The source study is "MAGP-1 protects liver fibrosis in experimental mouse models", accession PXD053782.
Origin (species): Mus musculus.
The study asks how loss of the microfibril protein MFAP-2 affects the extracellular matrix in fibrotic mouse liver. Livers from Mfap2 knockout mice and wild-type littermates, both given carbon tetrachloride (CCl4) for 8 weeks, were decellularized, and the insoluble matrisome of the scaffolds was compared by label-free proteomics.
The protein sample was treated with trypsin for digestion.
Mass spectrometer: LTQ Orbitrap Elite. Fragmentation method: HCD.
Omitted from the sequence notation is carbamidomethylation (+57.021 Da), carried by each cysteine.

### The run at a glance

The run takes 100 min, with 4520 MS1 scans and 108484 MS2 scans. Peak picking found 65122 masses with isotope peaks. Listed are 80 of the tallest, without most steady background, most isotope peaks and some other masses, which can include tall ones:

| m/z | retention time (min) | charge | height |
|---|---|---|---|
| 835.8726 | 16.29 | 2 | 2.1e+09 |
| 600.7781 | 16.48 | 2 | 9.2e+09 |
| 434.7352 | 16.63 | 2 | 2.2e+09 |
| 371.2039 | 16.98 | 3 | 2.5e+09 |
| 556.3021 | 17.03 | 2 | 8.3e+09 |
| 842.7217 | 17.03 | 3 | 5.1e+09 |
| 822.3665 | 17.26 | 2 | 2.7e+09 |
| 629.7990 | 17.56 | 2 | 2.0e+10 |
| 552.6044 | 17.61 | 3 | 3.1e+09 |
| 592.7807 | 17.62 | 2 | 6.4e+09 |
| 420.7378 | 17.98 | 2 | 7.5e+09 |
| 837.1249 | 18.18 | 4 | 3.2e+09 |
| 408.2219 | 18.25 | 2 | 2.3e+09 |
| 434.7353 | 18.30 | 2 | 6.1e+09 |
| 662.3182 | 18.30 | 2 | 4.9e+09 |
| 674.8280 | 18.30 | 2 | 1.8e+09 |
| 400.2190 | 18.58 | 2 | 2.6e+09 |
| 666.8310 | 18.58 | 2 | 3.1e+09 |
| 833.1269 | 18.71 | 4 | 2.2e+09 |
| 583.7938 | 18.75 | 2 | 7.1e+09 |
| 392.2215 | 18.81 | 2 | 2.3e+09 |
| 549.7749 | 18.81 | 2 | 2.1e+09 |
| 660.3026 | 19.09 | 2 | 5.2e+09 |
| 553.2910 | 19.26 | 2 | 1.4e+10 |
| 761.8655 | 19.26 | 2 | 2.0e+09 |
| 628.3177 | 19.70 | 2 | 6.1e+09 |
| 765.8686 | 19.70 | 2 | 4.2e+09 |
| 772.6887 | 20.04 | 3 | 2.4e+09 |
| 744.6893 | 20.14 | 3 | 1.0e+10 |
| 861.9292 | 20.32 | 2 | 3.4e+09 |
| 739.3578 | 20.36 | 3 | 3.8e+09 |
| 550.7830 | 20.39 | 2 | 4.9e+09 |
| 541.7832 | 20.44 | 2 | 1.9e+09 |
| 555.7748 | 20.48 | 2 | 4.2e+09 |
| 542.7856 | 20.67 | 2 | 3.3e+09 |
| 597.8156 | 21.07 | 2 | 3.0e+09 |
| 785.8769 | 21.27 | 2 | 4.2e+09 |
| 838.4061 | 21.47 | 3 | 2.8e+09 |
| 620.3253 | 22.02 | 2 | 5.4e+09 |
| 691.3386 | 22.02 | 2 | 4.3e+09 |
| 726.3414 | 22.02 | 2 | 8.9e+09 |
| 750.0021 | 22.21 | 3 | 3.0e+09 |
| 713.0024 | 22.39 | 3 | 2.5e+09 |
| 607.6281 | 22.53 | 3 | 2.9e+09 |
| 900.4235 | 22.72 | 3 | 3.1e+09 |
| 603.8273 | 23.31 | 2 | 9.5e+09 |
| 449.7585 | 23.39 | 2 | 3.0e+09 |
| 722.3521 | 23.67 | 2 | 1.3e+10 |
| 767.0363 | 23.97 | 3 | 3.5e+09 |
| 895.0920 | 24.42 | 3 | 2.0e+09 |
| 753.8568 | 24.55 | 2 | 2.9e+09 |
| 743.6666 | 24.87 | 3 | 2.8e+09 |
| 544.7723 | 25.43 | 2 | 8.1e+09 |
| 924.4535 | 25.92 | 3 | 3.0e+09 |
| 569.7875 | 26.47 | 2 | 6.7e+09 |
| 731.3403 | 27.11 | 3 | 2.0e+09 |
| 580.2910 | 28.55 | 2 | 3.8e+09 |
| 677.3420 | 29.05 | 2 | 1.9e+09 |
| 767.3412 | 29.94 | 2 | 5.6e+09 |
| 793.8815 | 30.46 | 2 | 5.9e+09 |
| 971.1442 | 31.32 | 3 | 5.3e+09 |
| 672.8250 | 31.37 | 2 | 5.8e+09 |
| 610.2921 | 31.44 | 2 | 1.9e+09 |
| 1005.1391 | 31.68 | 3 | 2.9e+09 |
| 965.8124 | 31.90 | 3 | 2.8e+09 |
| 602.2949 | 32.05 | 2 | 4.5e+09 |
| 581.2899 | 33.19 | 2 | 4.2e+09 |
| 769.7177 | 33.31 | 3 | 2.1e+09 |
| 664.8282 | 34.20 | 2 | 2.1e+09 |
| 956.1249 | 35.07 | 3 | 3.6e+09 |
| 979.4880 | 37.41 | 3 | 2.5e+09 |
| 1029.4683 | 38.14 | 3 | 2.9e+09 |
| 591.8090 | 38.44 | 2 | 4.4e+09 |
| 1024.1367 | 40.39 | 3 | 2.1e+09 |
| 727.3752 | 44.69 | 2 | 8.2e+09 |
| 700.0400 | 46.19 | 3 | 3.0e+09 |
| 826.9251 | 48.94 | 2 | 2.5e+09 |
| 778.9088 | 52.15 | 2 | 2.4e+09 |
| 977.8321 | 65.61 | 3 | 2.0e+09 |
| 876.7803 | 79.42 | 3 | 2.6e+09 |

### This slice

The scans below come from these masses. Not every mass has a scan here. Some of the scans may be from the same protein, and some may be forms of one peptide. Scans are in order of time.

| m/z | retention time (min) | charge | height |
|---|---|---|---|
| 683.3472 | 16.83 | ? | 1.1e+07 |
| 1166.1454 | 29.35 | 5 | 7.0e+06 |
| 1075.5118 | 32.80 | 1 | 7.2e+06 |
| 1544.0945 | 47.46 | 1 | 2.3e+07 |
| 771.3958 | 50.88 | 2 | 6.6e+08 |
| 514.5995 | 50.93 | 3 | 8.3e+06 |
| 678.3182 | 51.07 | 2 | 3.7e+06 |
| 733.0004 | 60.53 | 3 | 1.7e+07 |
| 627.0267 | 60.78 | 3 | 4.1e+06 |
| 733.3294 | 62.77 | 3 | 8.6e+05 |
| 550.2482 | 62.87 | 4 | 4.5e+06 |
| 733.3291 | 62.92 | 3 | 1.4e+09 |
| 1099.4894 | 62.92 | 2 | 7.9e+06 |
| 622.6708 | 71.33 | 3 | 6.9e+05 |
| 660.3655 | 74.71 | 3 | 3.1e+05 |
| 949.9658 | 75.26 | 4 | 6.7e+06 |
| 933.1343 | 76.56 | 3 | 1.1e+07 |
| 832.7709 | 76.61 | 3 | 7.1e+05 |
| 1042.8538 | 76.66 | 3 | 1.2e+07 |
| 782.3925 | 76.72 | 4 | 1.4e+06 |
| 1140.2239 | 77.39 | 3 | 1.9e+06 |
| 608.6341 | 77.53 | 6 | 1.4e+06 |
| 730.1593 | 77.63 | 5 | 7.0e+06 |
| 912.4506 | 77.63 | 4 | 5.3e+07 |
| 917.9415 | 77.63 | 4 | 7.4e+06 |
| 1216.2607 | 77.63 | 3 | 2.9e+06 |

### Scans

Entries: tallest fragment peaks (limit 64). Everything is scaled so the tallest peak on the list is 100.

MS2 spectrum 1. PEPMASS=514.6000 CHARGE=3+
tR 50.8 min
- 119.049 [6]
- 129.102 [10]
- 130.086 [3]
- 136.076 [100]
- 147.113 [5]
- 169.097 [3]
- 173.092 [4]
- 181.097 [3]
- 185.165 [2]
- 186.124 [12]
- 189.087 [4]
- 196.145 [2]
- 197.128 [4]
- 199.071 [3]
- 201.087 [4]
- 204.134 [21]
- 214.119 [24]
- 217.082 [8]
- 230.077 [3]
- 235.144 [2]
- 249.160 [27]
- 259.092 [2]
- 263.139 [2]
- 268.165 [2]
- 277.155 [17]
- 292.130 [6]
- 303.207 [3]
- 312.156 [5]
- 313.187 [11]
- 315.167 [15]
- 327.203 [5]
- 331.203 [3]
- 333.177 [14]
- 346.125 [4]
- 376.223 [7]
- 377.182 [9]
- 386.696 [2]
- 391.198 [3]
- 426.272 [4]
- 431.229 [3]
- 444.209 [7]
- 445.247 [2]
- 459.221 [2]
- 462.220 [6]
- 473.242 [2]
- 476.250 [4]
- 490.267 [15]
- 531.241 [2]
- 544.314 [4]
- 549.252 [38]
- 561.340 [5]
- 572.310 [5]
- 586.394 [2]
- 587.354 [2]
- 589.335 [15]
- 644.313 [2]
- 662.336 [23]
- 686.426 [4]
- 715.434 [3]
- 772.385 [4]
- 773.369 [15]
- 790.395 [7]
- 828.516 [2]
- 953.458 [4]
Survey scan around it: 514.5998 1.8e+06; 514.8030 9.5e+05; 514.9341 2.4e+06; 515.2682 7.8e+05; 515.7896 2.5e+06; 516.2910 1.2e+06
Best match: YIVNVYQISEEGK
Match confidence: high, 99%
From: Fibronectin (Fn1, P11276)
Interpreted peaks: 136.076 Imm-Y; 549.252 y5+; 249.160 a2+; 214.119 internal VN; 662.336 y6+; 204.134 y2+; 277.155 b2+; 773.369 y7-NH3+; 490.267 b4+; 589.335 b5+; 315.167 y3-H2O+; 333.177 y3+; 186.124 y2-H2O+; 313.187 internal VNV; 129.102 y1-H2O+; 377.182 internal NVY; 217.082 internal SE; 790.395 y7+; 444.209 y4-H2O+; 376.223 b3+; 462.220 y4+; 292.130 internal YQ; 572.310 b5-NH3+; 327.203 internal IVN; 147.113 y1+; 561.340 a5+; 189.087 internal SE-CO; 426.272 internal IVNV; 476.250 internal VNVY; 346.125 internal SEE; 772.385 y7-H2O+; 953.458 y8+; 130.086 y1-NH3+; 391.198 internal VYQ; 199.071 internal SE-H2O; 531.241 y5-H2O+; 473.242 b4-NH3+; 263.139 internal VY; 386.696 y7-H2O++; 235.144 internal VY-CO; 259.092 internal EE

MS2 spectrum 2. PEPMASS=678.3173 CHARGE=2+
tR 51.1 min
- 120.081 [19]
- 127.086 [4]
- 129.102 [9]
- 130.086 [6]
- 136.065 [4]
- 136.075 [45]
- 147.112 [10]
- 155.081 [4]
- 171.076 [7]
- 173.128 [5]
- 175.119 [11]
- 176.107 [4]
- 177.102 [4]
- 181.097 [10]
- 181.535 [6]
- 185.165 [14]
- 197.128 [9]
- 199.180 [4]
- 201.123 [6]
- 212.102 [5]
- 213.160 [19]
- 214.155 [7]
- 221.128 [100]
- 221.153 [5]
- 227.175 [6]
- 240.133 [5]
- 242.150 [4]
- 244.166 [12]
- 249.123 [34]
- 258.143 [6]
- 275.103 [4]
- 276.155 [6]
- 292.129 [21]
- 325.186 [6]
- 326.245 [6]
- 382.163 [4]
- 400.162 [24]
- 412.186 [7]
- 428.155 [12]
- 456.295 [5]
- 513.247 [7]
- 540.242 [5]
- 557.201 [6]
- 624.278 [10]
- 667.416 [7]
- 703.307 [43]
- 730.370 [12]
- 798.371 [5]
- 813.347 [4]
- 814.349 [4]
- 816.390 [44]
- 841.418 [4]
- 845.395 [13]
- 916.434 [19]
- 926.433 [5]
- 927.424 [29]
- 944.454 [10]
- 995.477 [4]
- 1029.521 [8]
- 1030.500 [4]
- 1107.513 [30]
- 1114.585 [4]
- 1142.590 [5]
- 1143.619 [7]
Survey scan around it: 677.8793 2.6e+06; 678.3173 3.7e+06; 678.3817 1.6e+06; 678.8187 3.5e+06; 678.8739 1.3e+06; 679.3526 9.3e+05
Best match: TFYQIGDS[-18.0106]WEK
Match confidence: low, 40%
Also possible: TFYQIGD[-18.0106]SWEK [very low, 35%]; TFYQIGDSWE[-18.0106]K [very low, 10%]; none of these [very low, 15%]
From: Fibronectin (Fn1, P11276)
Interpreted peaks under the best match: 221.128 a2+; 136.075 Imm-Y; 816.390 y7+; 703.307 y6+; 249.123 b2+; 1107.513 y9+; 927.424 y8-NH3+; 292.129 internal YQ; 120.081 Imm-F; 428.155 internal GDS[-18.0106]W; 944.454 y8+; 147.112 y1+; 129.102 y1-H2O+; 412.186 b3+; 513.247 y4-H2O+; 214.155 internal QI-CO; 130.086 y1-NH3+; 276.155 y2+; 258.143 y2-H2O+; 540.242 b4+; 926.433 y8-H2O+; 798.371 y7-H2O+; 242.150 internal QI

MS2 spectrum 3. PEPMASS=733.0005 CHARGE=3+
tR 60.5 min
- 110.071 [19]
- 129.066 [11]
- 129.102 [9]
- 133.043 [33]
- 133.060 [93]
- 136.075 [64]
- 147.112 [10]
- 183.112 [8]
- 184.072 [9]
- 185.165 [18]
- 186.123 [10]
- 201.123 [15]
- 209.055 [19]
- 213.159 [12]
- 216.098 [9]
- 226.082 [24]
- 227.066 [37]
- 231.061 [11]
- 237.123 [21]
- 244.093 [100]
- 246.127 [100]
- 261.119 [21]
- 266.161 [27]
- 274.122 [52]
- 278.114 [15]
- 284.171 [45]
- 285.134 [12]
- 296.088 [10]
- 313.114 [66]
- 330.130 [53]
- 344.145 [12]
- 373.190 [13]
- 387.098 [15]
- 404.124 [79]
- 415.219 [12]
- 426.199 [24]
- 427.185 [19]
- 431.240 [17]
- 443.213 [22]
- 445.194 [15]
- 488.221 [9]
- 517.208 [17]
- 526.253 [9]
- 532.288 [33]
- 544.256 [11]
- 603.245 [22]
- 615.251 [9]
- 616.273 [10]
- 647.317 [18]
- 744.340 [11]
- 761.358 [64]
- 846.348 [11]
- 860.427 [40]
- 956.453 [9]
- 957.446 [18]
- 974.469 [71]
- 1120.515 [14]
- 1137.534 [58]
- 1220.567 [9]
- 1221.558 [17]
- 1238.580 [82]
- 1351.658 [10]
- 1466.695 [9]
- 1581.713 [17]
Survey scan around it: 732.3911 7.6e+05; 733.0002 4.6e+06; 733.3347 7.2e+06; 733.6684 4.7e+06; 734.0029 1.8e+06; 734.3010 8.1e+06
Best match: DQCIVDDITYNVNDTFHK
Match confidence: high, 99%
From: Fibronectin (Fn1, P11276)
Interpreted peaks: 246.127 internal CI-CO; 244.093 b2+; 1238.580 y10+; 404.124 b3+; 974.469 y8+; 136.075 Imm-Y; 761.358 y6+; 1137.534 y9+; 330.130 internal VDD; 274.122 internal CI; 284.171 y2+; 860.427 y7+; 227.066 b2-NH3+; 133.043 Imm-C(cam); 532.288 y4+; 266.161 y2-H2O+; 226.082 b2-H2O+; 443.213 internal IVDD; 110.071 Imm-H; 647.317 y5+; 185.165 internal IV-CO; 957.446 y8-NH3+; 1581.713 y13+; 431.240 y3+; 1221.558 y10-NH3+; 517.208 b4+; 278.114 internal YN; 445.194 internal DDIT; 387.098 b3-NH3+; 1120.515 y9-NH3+; 373.190 internal CIV; 344.145 internal DDI; 213.159 internal IV; 285.134 internal FH; 231.061 internal DD; 616.273 b5+; 1351.658 y11+; 147.112 y1+; 1466.695 y12+; 129.102 y1-H2O+; 488.221 internal CIVD; 1220.567 y10-H2O+; 956.453 y8-H2O+; 216.098 a2+

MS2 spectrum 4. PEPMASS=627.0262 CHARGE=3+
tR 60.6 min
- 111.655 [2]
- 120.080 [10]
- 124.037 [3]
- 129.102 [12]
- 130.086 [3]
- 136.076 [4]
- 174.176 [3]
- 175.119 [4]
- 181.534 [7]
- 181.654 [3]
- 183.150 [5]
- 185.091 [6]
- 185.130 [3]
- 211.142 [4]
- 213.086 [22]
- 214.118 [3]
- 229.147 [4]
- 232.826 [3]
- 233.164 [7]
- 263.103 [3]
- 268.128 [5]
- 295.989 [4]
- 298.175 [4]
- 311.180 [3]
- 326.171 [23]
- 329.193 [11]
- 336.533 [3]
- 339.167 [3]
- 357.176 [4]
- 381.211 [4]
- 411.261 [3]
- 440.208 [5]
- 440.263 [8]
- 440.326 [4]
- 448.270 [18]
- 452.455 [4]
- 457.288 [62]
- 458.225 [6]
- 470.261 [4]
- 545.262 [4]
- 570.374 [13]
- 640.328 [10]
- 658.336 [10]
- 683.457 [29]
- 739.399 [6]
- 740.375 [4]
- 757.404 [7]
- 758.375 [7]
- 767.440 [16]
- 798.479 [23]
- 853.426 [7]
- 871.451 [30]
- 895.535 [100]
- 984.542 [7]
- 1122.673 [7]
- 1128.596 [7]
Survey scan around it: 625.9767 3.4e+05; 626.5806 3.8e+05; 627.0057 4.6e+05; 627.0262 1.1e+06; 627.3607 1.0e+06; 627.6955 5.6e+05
Best match: LPSTATSVNIPDLLPGRK
Match confidence: high, 98%
From: Fibronectin (Fn1, P11276)
Interpreted peaks: 895.535 y8+; 457.288 y4+; 871.451 b9+; 683.457 y6+; 798.479 y7+; 326.171 internal IPD; 213.086 internal PD; 448.270 y8++; 570.374 y5+; 129.102 y1-H2O+; 640.328 b7-H2O+; 658.336 b7+; 440.263 y4-NH3+; 853.426 b9-H2O+; 984.542 b10+; 757.404 b8+; 1122.673 y10+; 185.091 internal PS; 739.399 b8-H2O+; 458.225 internal PSTAT; 183.150 a2+; 298.175 b3+; 470.261 b5+; 211.142 b2+; 357.176 internal PSTA; 381.211 b4-H2O+; 229.147 y4++; 311.180 internal PGR; 214.118 internal VN; 130.086 y1-NH3+

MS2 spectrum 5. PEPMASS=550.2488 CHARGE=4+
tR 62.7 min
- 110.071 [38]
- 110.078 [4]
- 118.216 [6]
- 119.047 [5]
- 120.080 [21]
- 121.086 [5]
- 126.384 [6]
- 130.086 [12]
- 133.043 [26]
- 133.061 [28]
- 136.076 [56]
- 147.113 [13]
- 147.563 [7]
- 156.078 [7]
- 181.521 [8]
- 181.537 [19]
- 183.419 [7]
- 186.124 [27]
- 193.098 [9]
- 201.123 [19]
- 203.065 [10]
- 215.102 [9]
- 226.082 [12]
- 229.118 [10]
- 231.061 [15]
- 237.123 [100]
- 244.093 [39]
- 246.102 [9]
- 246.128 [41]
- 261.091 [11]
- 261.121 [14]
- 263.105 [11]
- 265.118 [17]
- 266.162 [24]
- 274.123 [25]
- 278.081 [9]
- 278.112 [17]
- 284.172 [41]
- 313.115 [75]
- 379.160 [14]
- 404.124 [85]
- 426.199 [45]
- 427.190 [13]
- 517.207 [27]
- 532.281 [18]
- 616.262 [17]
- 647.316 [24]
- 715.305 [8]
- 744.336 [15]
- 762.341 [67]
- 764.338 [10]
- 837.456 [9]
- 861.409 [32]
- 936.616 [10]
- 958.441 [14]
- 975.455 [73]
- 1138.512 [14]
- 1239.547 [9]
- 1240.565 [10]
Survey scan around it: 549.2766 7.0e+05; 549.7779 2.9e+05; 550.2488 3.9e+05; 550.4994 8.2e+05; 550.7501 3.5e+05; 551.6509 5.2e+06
Relative to scan 3, this peptide measures about 0.99 Da heavier. Shared peaks include scan 3's b2+, b3+, b4+, y1+, y2+ and y5+. Shifted by that mass: that scan's y6+ to 762.341, y7+ to 861.409, y8+ to 975.455, y9+ to 1138.512.
Best match: DQCIVDDITYNVN[+0.9840]DTFHK
Match confidence: high, 98%
From: Fibronectin (Fn1, P11276)
Interpreted peaks: 237.123 internal TY-CO; 404.124 b3+; 975.455 y8+; 762.341 y6+; 136.076 Imm-Y; 246.128 internal CI-CO; 284.172 y2+; 244.093 b2+; 110.071 Imm-H; 861.409 y7+; 517.207 b4+; 133.043 Imm-C(cam); 274.123 internal CI; 647.316 y5+; 266.162 y2-H2O+; 120.080 Imm-F; 201.123 internal DI-CO; 278.112 internal YN; 265.118 internal TY; 231.061 internal DD; 744.336 y6-H2O+; 379.160 internal TYN; 1138.512 y9+; 147.113 y1+; 226.082 b2-H2O+; 130.086 y1-NH3+; 229.118 internal DI; 203.065 internal DD-CO; 215.102 internal VD; 121.086 Imm-F 13C

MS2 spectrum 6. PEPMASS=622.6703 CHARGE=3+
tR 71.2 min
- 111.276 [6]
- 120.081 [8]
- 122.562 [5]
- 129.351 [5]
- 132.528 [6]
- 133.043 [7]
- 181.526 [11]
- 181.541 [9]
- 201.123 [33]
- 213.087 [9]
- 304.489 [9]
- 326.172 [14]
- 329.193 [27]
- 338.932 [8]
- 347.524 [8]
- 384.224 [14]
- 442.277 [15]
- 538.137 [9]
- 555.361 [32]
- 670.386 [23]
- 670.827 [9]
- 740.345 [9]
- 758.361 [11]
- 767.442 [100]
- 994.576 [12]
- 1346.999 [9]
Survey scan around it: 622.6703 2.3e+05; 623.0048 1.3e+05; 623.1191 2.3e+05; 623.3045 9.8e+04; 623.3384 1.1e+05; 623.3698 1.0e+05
Best match: DLPSTATSVNIPDLLPGR
Match confidence: fairly high, 90%
From: Fibronectin (Fn1, P11276)
Interpreted peaks: 767.442 y7+; 201.123 a2+; 555.361 y5+; 329.193 y3+; 670.386 y6+; 442.277 y4+; 326.172 b3+; 384.224 y7++; 994.576 y9+; 213.087 internal PD

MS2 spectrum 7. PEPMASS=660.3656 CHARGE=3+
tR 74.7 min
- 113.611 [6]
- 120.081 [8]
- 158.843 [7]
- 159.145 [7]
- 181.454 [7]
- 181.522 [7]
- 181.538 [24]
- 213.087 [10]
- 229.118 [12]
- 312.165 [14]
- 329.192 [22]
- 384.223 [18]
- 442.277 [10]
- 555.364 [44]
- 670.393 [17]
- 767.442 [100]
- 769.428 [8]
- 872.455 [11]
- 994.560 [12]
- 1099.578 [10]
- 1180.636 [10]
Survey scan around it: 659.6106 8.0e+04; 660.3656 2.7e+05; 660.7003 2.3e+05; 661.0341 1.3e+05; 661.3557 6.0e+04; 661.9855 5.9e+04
Relative to scan 6, this peptide measures about 113.09 Da heavier. The peaks in common include scan 6's y3+, y4+, y5+, y6+, y7+, y7++ and y9+.
Best match: LDLPSTATSVNIPDLLPGR
Match confidence: fairly high, 90%
From: Fibronectin (Fn1, P11276)
Interpreted peaks: 767.442 y7+; 555.364 y5+; 329.192 y3+; 384.223 y7++; 670.393 y6+; 312.165 y3-NH3+; 229.118 b2+; 994.560 y9+; 1099.578 b11+; 213.087 internal PD; 442.277 y4+

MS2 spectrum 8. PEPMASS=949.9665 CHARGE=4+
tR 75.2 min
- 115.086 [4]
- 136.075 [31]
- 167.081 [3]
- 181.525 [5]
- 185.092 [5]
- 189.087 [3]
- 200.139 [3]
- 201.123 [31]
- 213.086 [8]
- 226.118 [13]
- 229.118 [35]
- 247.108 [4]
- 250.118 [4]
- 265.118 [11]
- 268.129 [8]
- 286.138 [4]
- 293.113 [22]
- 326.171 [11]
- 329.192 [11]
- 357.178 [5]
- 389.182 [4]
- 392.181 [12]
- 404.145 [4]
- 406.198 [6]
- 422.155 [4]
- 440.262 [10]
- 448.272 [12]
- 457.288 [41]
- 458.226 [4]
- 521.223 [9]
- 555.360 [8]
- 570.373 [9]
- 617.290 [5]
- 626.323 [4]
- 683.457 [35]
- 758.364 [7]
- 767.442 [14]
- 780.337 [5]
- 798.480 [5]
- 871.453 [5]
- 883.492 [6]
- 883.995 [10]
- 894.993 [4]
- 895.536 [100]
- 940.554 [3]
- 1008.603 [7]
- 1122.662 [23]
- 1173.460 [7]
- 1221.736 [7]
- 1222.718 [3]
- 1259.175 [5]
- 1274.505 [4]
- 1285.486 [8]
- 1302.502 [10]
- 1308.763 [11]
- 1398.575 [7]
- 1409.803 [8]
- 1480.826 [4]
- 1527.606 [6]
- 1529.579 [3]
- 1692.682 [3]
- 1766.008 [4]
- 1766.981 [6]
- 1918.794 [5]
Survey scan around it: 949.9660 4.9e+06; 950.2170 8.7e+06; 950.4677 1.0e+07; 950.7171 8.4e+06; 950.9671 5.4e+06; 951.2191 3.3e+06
Relative to scan 4, this peptide measures about 1917.78 Da heavier. The peaks in common include that scan's y4+, y5+, y6+, y7+, y8+, y8++ and y10+.
Best match: VEYELSEEGDEPQYLDLPSTATSVNIPDLLPGRK and a sodium ion in place of a proton (+21.982 Da), position not fixed by the fragments
Match confidence: fairly high, 90%
From: Fibronectin (Fn1, P11276)
Interpreted peaks: 895.536 y8+; 457.288 y4+; 229.118 b2+; 683.457 y6+; 201.123 a2+; 136.075 Imm-Y; 1122.662 y10+; 293.113 internal EY; 226.118 internal PQ; 392.181 b3+; 448.272 y8++; 265.118 internal EY-CO; 1308.763 y12+; 326.171 internal DLP; 883.995 y17++ 13C; 1302.502 b11+; 440.262 y4-NH3+; 521.223 b4+; 570.373 y5+; 268.129 internal PST-H2O; 1409.803 y13+; 213.086 internal PD; 1173.460 b10+; 1221.736 y11+; 883.492 y17++; 1527.606 b13+; 406.198 internal YEL; 798.480 y7+; 185.092 internal PS; 617.290 internal PQYLD; 1918.794 b16+; 357.178 internal PSTA; 1274.505 a11+; 422.155 internal EYE; 404.145 internal EYE-H2O; 286.138 internal PST; 389.182 internal PQY; 458.226 internal PSTAT; 167.081 internal PS-H2O; 189.087 internal ST

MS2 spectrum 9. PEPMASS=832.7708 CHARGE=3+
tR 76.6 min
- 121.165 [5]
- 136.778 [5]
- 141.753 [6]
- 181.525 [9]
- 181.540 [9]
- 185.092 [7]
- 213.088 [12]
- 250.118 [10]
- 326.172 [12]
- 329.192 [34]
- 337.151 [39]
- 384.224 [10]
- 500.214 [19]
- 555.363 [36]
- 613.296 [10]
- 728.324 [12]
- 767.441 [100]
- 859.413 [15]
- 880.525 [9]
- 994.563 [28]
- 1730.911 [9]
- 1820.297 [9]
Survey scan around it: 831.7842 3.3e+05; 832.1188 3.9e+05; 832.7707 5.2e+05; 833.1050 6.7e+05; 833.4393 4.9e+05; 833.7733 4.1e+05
Relative to scan 7, this peptide measures about 517.22 Da heavier. Recurring here: scan 7's y3+, y5+, y7+, y7++ and y9+.
Best match: EPQYLDLPSTATSVNIPDLLPGR
Match confidence: fairly high, 90%
From: Fibronectin (Fn1, P11276)
Interpreted peaks: 767.441 y7+; 337.151 b3-H2O+; 555.363 y5+; 329.192 y3+; 994.563 y9+; 500.214 b4-H2O+; 859.413 b7+; 213.088 internal PD; 326.172 internal DLP; 728.324 b6-H2O+; 613.296 b5-H2O+; 384.224 y7++; 880.525 y8+; 185.092 internal PS

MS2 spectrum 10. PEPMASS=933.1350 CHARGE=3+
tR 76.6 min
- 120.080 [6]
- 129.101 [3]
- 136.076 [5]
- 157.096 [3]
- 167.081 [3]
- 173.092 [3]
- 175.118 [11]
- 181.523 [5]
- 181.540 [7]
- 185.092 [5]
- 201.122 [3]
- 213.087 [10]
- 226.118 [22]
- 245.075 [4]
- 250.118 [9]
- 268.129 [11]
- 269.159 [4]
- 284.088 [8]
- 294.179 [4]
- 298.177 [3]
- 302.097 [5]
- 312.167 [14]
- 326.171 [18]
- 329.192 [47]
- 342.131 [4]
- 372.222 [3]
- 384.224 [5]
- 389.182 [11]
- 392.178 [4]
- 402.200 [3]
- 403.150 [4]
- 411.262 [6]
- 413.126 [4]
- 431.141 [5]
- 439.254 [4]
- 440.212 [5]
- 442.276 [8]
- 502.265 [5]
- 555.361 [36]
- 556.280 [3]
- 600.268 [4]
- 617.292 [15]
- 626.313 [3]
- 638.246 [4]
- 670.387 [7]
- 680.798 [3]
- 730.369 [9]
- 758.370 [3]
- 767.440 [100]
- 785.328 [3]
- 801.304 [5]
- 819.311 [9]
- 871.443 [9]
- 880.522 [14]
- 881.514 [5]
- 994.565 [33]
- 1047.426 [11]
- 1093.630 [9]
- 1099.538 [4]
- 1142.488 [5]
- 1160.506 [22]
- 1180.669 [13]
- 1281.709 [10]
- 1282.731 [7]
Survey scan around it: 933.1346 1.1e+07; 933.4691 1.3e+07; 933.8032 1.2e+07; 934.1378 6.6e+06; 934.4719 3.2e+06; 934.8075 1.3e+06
Compared with scan 9, this peptide measures about 301.09 Da heavier. Shared peaks include scan 9's y3+, y5+, y7+, y7++, y8+ and y9+. Shifted by that mass: scan 9's b7+ to 1160.506 (b10+ here).
Best match: EGDEPQYLDLPSTATSVNIPDLLPGR
Match confidence: high, 99%
From: Fibronectin (Fn1, P11276)
Interpreted peaks: 767.440 y7+; 329.192 y3+; 555.361 y5+; 994.565 y9+; 1160.506 b10+; 226.118 internal PQ; 326.171 internal DLP; 617.292 internal PQYLD; 312.167 y3-NH3+; 880.522 y8+; 1180.669 y11+; 389.182 internal PQY; 175.118 y1+; 1047.426 b9+; 213.087 internal PD; 1281.709 y12+; 1093.630 y10+; 819.311 b7+; 284.088 b3-H2O+; 442.276 y4+; 670.387 y6+; 502.265 internal PQYL; 1142.488 b10-H2O+; 440.212 internal NIPD; 384.224 y7++; 302.097 b3+; 185.092 internal PS; 136.076 Imm-Y; 801.304 b7-H2O+; 431.141 b4+; 413.126 b4-H2O+; 342.131 internal DEP; 439.254 internal LDLP; 245.075 internal DE; 638.246 b6-H2O+; 392.178 internal YLD; 402.200 internal TSVN; 298.177 internal LPS; 173.092 internal TA; 157.096 internal PS-CO; 167.081 internal PS-H2O

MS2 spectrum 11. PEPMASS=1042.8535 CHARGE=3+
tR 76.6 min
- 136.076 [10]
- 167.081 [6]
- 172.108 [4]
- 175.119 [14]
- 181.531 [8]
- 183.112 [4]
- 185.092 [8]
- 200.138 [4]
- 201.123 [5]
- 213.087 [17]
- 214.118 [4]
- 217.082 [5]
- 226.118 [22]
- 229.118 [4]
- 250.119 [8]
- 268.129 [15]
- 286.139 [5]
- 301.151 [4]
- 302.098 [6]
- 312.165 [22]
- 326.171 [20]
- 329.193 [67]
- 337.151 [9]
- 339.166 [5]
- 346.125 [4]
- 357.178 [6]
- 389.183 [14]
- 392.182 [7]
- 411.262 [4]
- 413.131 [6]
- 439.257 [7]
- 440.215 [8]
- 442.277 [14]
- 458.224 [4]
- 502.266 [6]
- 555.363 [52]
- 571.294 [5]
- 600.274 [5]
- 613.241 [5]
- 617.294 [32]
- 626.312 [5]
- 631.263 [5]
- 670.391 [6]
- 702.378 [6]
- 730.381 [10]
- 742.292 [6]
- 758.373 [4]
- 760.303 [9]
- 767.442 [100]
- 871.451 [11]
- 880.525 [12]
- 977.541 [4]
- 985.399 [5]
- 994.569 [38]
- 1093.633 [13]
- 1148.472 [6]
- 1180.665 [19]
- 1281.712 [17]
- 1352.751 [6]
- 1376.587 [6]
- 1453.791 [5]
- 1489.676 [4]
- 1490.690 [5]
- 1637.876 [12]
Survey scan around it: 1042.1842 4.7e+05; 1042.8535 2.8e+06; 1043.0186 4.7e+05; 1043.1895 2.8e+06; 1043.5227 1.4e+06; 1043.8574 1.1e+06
Compared with scan 10, the neutral mass is about 329.16 Da heavier. The peaks in common include scan 10's y5+, y6+, y7+, y8+, y9+, y10+, y11+ and y12+. Moved by the same mass: that scan's b3+ to 631.263 (b6+ here), b4+ to 760.303 (b7+ here), b7+ to 1148.472 (b10+ here), b9+ to 1376.587 (b12+ here), b10+ to 1489.676 (b13+ here).
Best match: LSEEGDEPQYLDLPSTATSVNIPDLLPGR
Match confidence: high, 99%
From: Fibronectin (Fn1, P11276)
Interpreted peaks: 767.442 y7+; 329.193 y3+; 555.363 y5+; 994.569 y9+; 617.294 internal PQYLD; 226.118 internal PQ; 312.165 y3-NH3+; 326.171 internal DLP; 1180.665 y11+; 1281.712 y12+; 213.087 internal PD; 268.129 internal PST-H2O; 442.277 y4+; 389.183 internal PQY; 175.119 y1+; 1093.633 y10+; 880.525 y8+; 1637.876 y16+; 730.381 internal PQYLDL; 136.076 Imm-Y; 760.303 b7+; 440.215 internal NIPD; 185.092 internal PS; 439.257 internal LDLP; 392.182 internal YLD; 1352.751 y13+; 1148.472 b10+; 167.081 internal PS-H2O; 302.098 internal EGD; 502.266 internal PQYL; 1376.587 b12+; 670.391 y6+; 357.178 internal PSTA; 742.292 b7-H2O+; 631.263 b6+; 985.399 b9+; 201.123 b2+; 217.082 internal SE; 286.139 internal PST; 613.241 b6-H2O+; 1453.791 y14+; 1490.690 b13+ 13C; 229.118 internal LD; 214.118 internal VN; 183.112 b2-H2O+; 1489.676 b13+; 346.125 internal SEE; 977.541 y9-NH3+; 301.151 internal SVN; 458.224 internal PSTAT

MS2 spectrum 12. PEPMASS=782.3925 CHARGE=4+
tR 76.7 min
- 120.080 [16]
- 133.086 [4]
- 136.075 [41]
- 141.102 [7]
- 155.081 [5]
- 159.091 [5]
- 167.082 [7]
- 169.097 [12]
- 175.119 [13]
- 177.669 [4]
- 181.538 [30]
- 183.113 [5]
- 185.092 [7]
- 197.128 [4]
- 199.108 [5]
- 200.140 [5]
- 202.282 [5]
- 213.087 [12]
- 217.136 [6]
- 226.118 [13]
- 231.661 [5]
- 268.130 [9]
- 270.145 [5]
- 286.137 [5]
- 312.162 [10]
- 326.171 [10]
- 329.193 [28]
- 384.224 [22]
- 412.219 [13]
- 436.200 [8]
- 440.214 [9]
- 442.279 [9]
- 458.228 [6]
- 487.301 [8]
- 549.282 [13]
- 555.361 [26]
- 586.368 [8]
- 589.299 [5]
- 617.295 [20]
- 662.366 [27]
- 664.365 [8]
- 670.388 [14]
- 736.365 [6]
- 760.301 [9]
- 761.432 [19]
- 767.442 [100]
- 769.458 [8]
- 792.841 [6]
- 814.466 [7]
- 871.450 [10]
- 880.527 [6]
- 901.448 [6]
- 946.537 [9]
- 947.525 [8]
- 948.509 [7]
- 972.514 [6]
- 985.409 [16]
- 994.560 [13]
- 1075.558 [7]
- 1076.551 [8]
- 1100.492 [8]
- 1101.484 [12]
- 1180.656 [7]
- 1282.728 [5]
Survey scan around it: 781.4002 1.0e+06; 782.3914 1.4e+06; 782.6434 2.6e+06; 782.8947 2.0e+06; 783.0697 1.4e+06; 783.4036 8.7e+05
The same neutral mass as scan 11, at another charge and at about the same time. The peaks in common include scan 11's y3+, y4+, y5+, y6+, y7+, y8+, y9+ and y11+.
Best match: LSEEGDEPQYLDLPSTATSVNIPDLLPGR
Match confidence: fairly high, 90%
From: Fibronectin (Fn1, P11276)
Interpreted peaks: 767.442 y7+; 136.075 Imm-Y; 329.193 y3+; 555.361 y5+; 384.224 y7++; 617.295 internal PQYLD; 985.409 b9+; 670.388 y6+; 994.560 y9+; 175.119 y1+; 226.118 internal PQ; 213.087 internal PD; 326.171 internal DLP; 760.301 b7+; 442.279 y4+; 440.214 internal NIPD; 185.092 internal PS; 1180.656 y11+; 167.082 internal PS-H2O; 880.527 y8+; 458.228 internal PSTAT; 155.081 internal PG; 183.113 b2-H2O+

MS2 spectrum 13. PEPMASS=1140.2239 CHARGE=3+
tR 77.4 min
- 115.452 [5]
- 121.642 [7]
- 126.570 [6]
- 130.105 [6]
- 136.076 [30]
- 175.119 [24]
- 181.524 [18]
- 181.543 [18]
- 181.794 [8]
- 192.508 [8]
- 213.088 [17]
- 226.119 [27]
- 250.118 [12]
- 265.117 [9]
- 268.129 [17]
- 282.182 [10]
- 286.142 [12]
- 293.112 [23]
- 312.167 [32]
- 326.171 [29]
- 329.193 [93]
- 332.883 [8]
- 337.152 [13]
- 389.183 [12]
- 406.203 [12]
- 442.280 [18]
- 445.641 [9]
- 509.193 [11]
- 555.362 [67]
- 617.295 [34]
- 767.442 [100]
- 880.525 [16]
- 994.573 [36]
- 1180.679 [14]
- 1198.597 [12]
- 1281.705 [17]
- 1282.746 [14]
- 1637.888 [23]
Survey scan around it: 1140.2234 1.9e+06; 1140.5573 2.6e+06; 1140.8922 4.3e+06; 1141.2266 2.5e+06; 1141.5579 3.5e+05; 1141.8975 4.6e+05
Against scan 12, the neutral mass is about 292.11 Da heavier. The peaks in common include that scan's y1+, y3+, y4+, y5+, y7+, y8+, y9+ and y11+.
Best match: YELSEEGDEPQYLDLPSTATSVNIPDLLPGR
Match confidence: fairly high, 90%
From: Fibronectin (Fn1, P11276)
Interpreted peaks: 767.442 y7+; 329.193 y3+; 555.362 y5+; 994.573 y9+; 617.295 internal PQYLD; 312.167 y3-NH3+; 136.076 Imm-Y; 326.171 internal DLP; 226.119 internal PQ; 175.119 y1+; 293.112 b2+; 1637.888 y16+; 442.280 y4+; 213.088 internal PD; 1281.705 y12+; 268.129 internal PST-H2O; 880.525 y8+; 1180.679 y11+; 286.142 internal PST; 389.183 internal PQY; 406.203 b3+; 265.117 a2+

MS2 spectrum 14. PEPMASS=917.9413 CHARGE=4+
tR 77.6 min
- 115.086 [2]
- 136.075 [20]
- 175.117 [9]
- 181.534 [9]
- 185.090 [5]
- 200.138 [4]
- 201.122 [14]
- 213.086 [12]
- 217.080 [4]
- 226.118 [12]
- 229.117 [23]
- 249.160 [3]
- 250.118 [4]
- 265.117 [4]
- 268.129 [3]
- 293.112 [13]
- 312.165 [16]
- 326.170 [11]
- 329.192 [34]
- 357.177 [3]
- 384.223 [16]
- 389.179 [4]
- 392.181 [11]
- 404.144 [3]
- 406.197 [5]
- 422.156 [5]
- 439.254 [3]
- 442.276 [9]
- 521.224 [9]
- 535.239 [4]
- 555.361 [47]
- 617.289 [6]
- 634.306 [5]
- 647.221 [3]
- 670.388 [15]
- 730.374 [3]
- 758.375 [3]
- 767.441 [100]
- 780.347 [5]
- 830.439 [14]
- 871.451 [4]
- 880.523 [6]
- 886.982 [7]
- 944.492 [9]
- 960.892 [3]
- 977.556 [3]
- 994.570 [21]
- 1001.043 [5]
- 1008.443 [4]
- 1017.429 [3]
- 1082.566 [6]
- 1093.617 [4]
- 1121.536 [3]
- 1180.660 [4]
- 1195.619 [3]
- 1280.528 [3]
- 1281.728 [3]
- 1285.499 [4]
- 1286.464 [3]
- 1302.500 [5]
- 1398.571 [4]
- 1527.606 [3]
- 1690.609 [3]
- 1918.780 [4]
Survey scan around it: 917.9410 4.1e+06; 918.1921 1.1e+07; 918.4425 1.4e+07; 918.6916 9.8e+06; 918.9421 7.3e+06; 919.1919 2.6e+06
Against scan 8, this peptide measures about 128.10 Da lighter. The peaks in common include that scan's b2+, b3+, b4+ and b16+. Shifted by that mass: scan 8's y4+ to 329.192 (y3+ here), y5+ to 442.276 (y4+ here), y6+ to 555.361 (y5+ here), y7+ to 670.388 (y6+ here), y8+ to 767.441 (y7+ here).
Best match: VEYELSEEGDEPQYLDLPSTATSVNIPDLLPGR with a sodium ion in place of a proton (+21.982 Da) (unlocalised)
Match confidence: fairly high, 90%
From: Fibronectin (Fn1, P11276)
Interpreted peaks: 767.441 y7+; 555.361 y5+; 329.192 y3+; 229.117 b2+; 994.570 y9+; 136.075 Imm-Y; 384.223 y7++; 312.165 y3-NH3+; 670.388 y6+; 201.122 a2+; 293.112 internal EY; 213.086 internal PD; 226.118 internal PQ; 326.170 internal IPD; 392.181 b3+; 442.276 y4+; 521.224 b4+; 944.492 y18++; 175.117 y1+; 1082.566 y20++; 880.523 y8+; 634.306 b5+; 1001.043 y19++; 406.197 internal YEL; 185.090 internal PS; 422.156 internal EYE; 1918.780 b16+; 389.179 internal PQY; 535.239 internal EYEL; 265.117 internal EY-CO; 1180.660 y11+; 217.080 internal SE; 439.254 internal IPDL; 357.177 internal PSTA; 404.144 internal EYE-H2O

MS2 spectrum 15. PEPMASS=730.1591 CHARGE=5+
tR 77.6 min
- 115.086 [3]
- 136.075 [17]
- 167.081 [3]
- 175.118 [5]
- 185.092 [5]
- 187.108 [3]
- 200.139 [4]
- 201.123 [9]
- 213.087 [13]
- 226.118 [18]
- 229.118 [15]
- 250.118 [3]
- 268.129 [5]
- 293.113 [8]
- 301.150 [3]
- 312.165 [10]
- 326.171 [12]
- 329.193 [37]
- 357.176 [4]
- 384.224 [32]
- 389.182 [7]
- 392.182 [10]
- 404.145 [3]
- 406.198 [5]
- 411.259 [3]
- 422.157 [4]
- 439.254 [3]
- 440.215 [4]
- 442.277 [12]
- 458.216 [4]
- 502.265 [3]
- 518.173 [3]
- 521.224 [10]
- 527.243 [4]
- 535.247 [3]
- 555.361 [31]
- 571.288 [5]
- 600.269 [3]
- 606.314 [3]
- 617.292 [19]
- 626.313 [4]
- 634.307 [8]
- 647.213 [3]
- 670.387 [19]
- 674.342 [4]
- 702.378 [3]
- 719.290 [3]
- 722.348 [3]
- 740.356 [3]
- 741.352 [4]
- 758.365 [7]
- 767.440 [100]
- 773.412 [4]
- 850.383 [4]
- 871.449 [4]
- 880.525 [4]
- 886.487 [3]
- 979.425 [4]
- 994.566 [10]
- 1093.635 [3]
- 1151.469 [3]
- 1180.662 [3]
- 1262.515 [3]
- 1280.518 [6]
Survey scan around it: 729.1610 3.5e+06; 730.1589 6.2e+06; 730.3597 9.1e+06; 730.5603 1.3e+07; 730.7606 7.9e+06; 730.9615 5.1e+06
Against scan 14, the neutral mass is about 21.98 Da lighter. Recurring here: that scan's y4+, y5+, y6+, y7+, y7++, y8+, y9+ and y11+.
Best match: VEYELSEEGDEPQYLDLPSTATSVNIPDLLPGR
Match confidence: high, 99%
From: Fibronectin (Fn1, P11276)
Interpreted peaks: 767.440 y7+; 329.193 y3+; 384.224 y7++; 555.361 y5+; 617.292 internal PQYLD; 670.387 y6+; 226.118 internal PQ; 136.075 Imm-Y; 229.118 b2+; 213.087 internal PD; 326.171 internal DLP; 442.277 y4+; 521.224 b4+; 994.566 y9+; 392.182 b3+; 312.165 y3-NH3+; 201.123 a2+; 634.307 b5+; 293.113 internal EY; 389.182 internal PQY; 1280.518 b11+; 406.198 internal YEL; 185.092 internal PS; 175.118 y1+; 440.215 internal NIPD; 880.525 y8+; 850.383 b7+; 422.157 internal EYE; 979.425 b8+; 357.176 internal PSTA; 1180.662 y11+; 502.265 internal PQYL; 187.108 internal SV; 301.150 internal SVN; 404.145 internal EYE-H2O; 606.314 a5+; 1151.469 b10+; 1262.515 b11-H2O+; 439.254 internal LDLP; 1093.635 y10+; 167.081 internal PS-H2O

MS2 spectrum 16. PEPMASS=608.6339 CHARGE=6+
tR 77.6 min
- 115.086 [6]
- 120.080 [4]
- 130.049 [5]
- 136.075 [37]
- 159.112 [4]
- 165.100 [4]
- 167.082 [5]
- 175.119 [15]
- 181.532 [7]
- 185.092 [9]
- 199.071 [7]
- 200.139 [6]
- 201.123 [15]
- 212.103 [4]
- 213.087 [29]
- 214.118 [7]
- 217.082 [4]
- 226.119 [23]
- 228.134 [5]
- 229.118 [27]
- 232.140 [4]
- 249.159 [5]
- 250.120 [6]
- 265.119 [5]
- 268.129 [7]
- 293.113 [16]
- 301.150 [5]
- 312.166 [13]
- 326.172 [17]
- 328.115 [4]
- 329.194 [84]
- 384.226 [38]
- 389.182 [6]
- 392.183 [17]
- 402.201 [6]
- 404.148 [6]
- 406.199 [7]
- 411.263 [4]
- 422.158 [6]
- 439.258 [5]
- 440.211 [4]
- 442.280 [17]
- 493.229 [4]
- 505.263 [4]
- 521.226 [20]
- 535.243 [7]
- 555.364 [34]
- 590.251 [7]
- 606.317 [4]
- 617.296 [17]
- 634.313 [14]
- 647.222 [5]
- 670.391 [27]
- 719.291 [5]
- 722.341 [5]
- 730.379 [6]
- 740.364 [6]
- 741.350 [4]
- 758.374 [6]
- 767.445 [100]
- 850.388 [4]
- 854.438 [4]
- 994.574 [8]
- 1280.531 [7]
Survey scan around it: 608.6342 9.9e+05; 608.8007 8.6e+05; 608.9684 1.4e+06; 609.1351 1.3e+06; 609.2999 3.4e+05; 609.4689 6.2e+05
Same neutral mass as scan 15, in a different charge state and at about the same time. The peaks in common include that scan's y1+, y3+, y4+, y5+, y6+, y7+, y7++ and y9+.
Best match: VEYELSEEGDEPQYLDLPSTATSVNIPDLLPGR
Match confidence: fairly high, 90%
From: Fibronectin (Fn1, P11276)
Interpreted peaks: 767.445 y7+; 329.194 y3+; 384.226 y7++; 136.075 Imm-Y; 555.364 y5+; 213.087 internal PD; 670.391 y6+; 229.118 b2+; 226.119 internal PQ; 521.226 b4+; 326.172 internal DLP; 392.183 b3+; 442.280 y4+; 617.296 internal PQYLD; 293.113 internal EY; 201.123 a2+; 175.119 y1+; 634.313 b5+; 312.166 y3-NH3+; 185.092 internal PS; 994.574 y9+; 406.199 internal YEL; 199.071 internal SE-H2O; 1280.531 b11+; 214.118 internal VN; 535.243 internal EYEL; 422.158 internal EYE; 404.148 internal EYE-H2O; 389.182 internal PQY; 200.139 internal NI-CO; 402.201 internal TSVN; 730.379 internal PQYLDL; 439.258 internal LDLP; 265.119 internal EY-CO; 228.134 internal NI; 301.150 internal SVN; 167.082 internal PS-H2O; 232.140 y2+; 493.229 a4+; 217.082 internal SE; 165.100 y3++; 606.317 a5+; 850.388 b7+

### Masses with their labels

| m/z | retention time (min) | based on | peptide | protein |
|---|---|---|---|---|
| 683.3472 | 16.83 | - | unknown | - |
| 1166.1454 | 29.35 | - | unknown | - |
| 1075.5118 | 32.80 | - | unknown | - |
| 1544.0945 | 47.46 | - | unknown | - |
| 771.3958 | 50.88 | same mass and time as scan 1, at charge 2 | YIVNVYQISEEGK | Fn1 |
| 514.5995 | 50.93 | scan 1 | YIVNVYQISEEGK | Fn1 |
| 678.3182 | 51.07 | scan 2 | TFYQIGDS[-18.0106]WEK (site uncertain) | Fn1 |
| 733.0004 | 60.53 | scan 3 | DQCIVDDITYNVNDTFHK | Fn1 |
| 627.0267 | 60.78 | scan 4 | LPSTATSVNIPDLLPGRK | Fn1 |
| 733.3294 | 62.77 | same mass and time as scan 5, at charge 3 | DQCIVDDITYNVN[+0.9840]DTFHK | Fn1 |
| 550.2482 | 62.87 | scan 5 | DQCIVDDITYNVN[+0.9840]DTFHK | Fn1 |
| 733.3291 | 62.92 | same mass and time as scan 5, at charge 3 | DQCIVDDITYNVN[+0.9840]DTFHK | Fn1 |
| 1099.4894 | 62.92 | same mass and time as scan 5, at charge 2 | DQCIVDDITYNVN[+0.9840]DTFHK | Fn1 |
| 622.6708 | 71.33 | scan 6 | DLPSTATSVNIPDLLPGR | Fn1 |
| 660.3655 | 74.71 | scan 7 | LDLPSTATSVNIPDLLPGR | Fn1 |
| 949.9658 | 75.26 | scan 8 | VEYELSEEGDEPQYLDLPSTATSVNIPDLLPGRK and a sodium ion in place of a proton (+21.982 Da), position not fixed by the fragments | Fn1 |
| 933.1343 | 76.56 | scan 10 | EGDEPQYLDLPSTATSVNIPDLLPGR | Fn1 |
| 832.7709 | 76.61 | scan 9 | EPQYLDLPSTATSVNIPDLLPGR | Fn1 |
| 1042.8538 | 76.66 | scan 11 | LSEEGDEPQYLDLPSTATSVNIPDLLPGR | Fn1 |
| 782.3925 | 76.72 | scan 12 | LSEEGDEPQYLDLPSTATSVNIPDLLPGR | Fn1 |
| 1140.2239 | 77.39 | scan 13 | YELSEEGDEPQYLDLPSTATSVNIPDLLPGR | Fn1 |
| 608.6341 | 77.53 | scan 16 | VEYELSEEGDEPQYLDLPSTATSVNIPDLLPGR | Fn1 |
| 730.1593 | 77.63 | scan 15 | VEYELSEEGDEPQYLDLPSTATSVNIPDLLPGR | Fn1 |
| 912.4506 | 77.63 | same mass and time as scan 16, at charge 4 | VEYELSEEGDEPQYLDLPSTATSVNIPDLLPGR | Fn1 |
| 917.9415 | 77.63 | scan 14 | VEYELSEEGDEPQYLDLPSTATSVNIPDLLPGR and a sodium ion in place of a proton (+21.982 Da), position not fixed by the fragments | Fn1 |
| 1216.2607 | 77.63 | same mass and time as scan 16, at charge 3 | VEYELSEEGDEPQYLDLPSTATSVNIPDLLPGR | Fn1 |

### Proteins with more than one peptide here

- Scans 1, 2, 3, 4, 5, 6, 7, 8, 9, 10, 11, 12, 13, 14, 15 and 16: 12 peptides of Fibronectin (Fn1, P11276). These scans cover residues 516-533, 568-578 and 751-797 of its 2477 residues.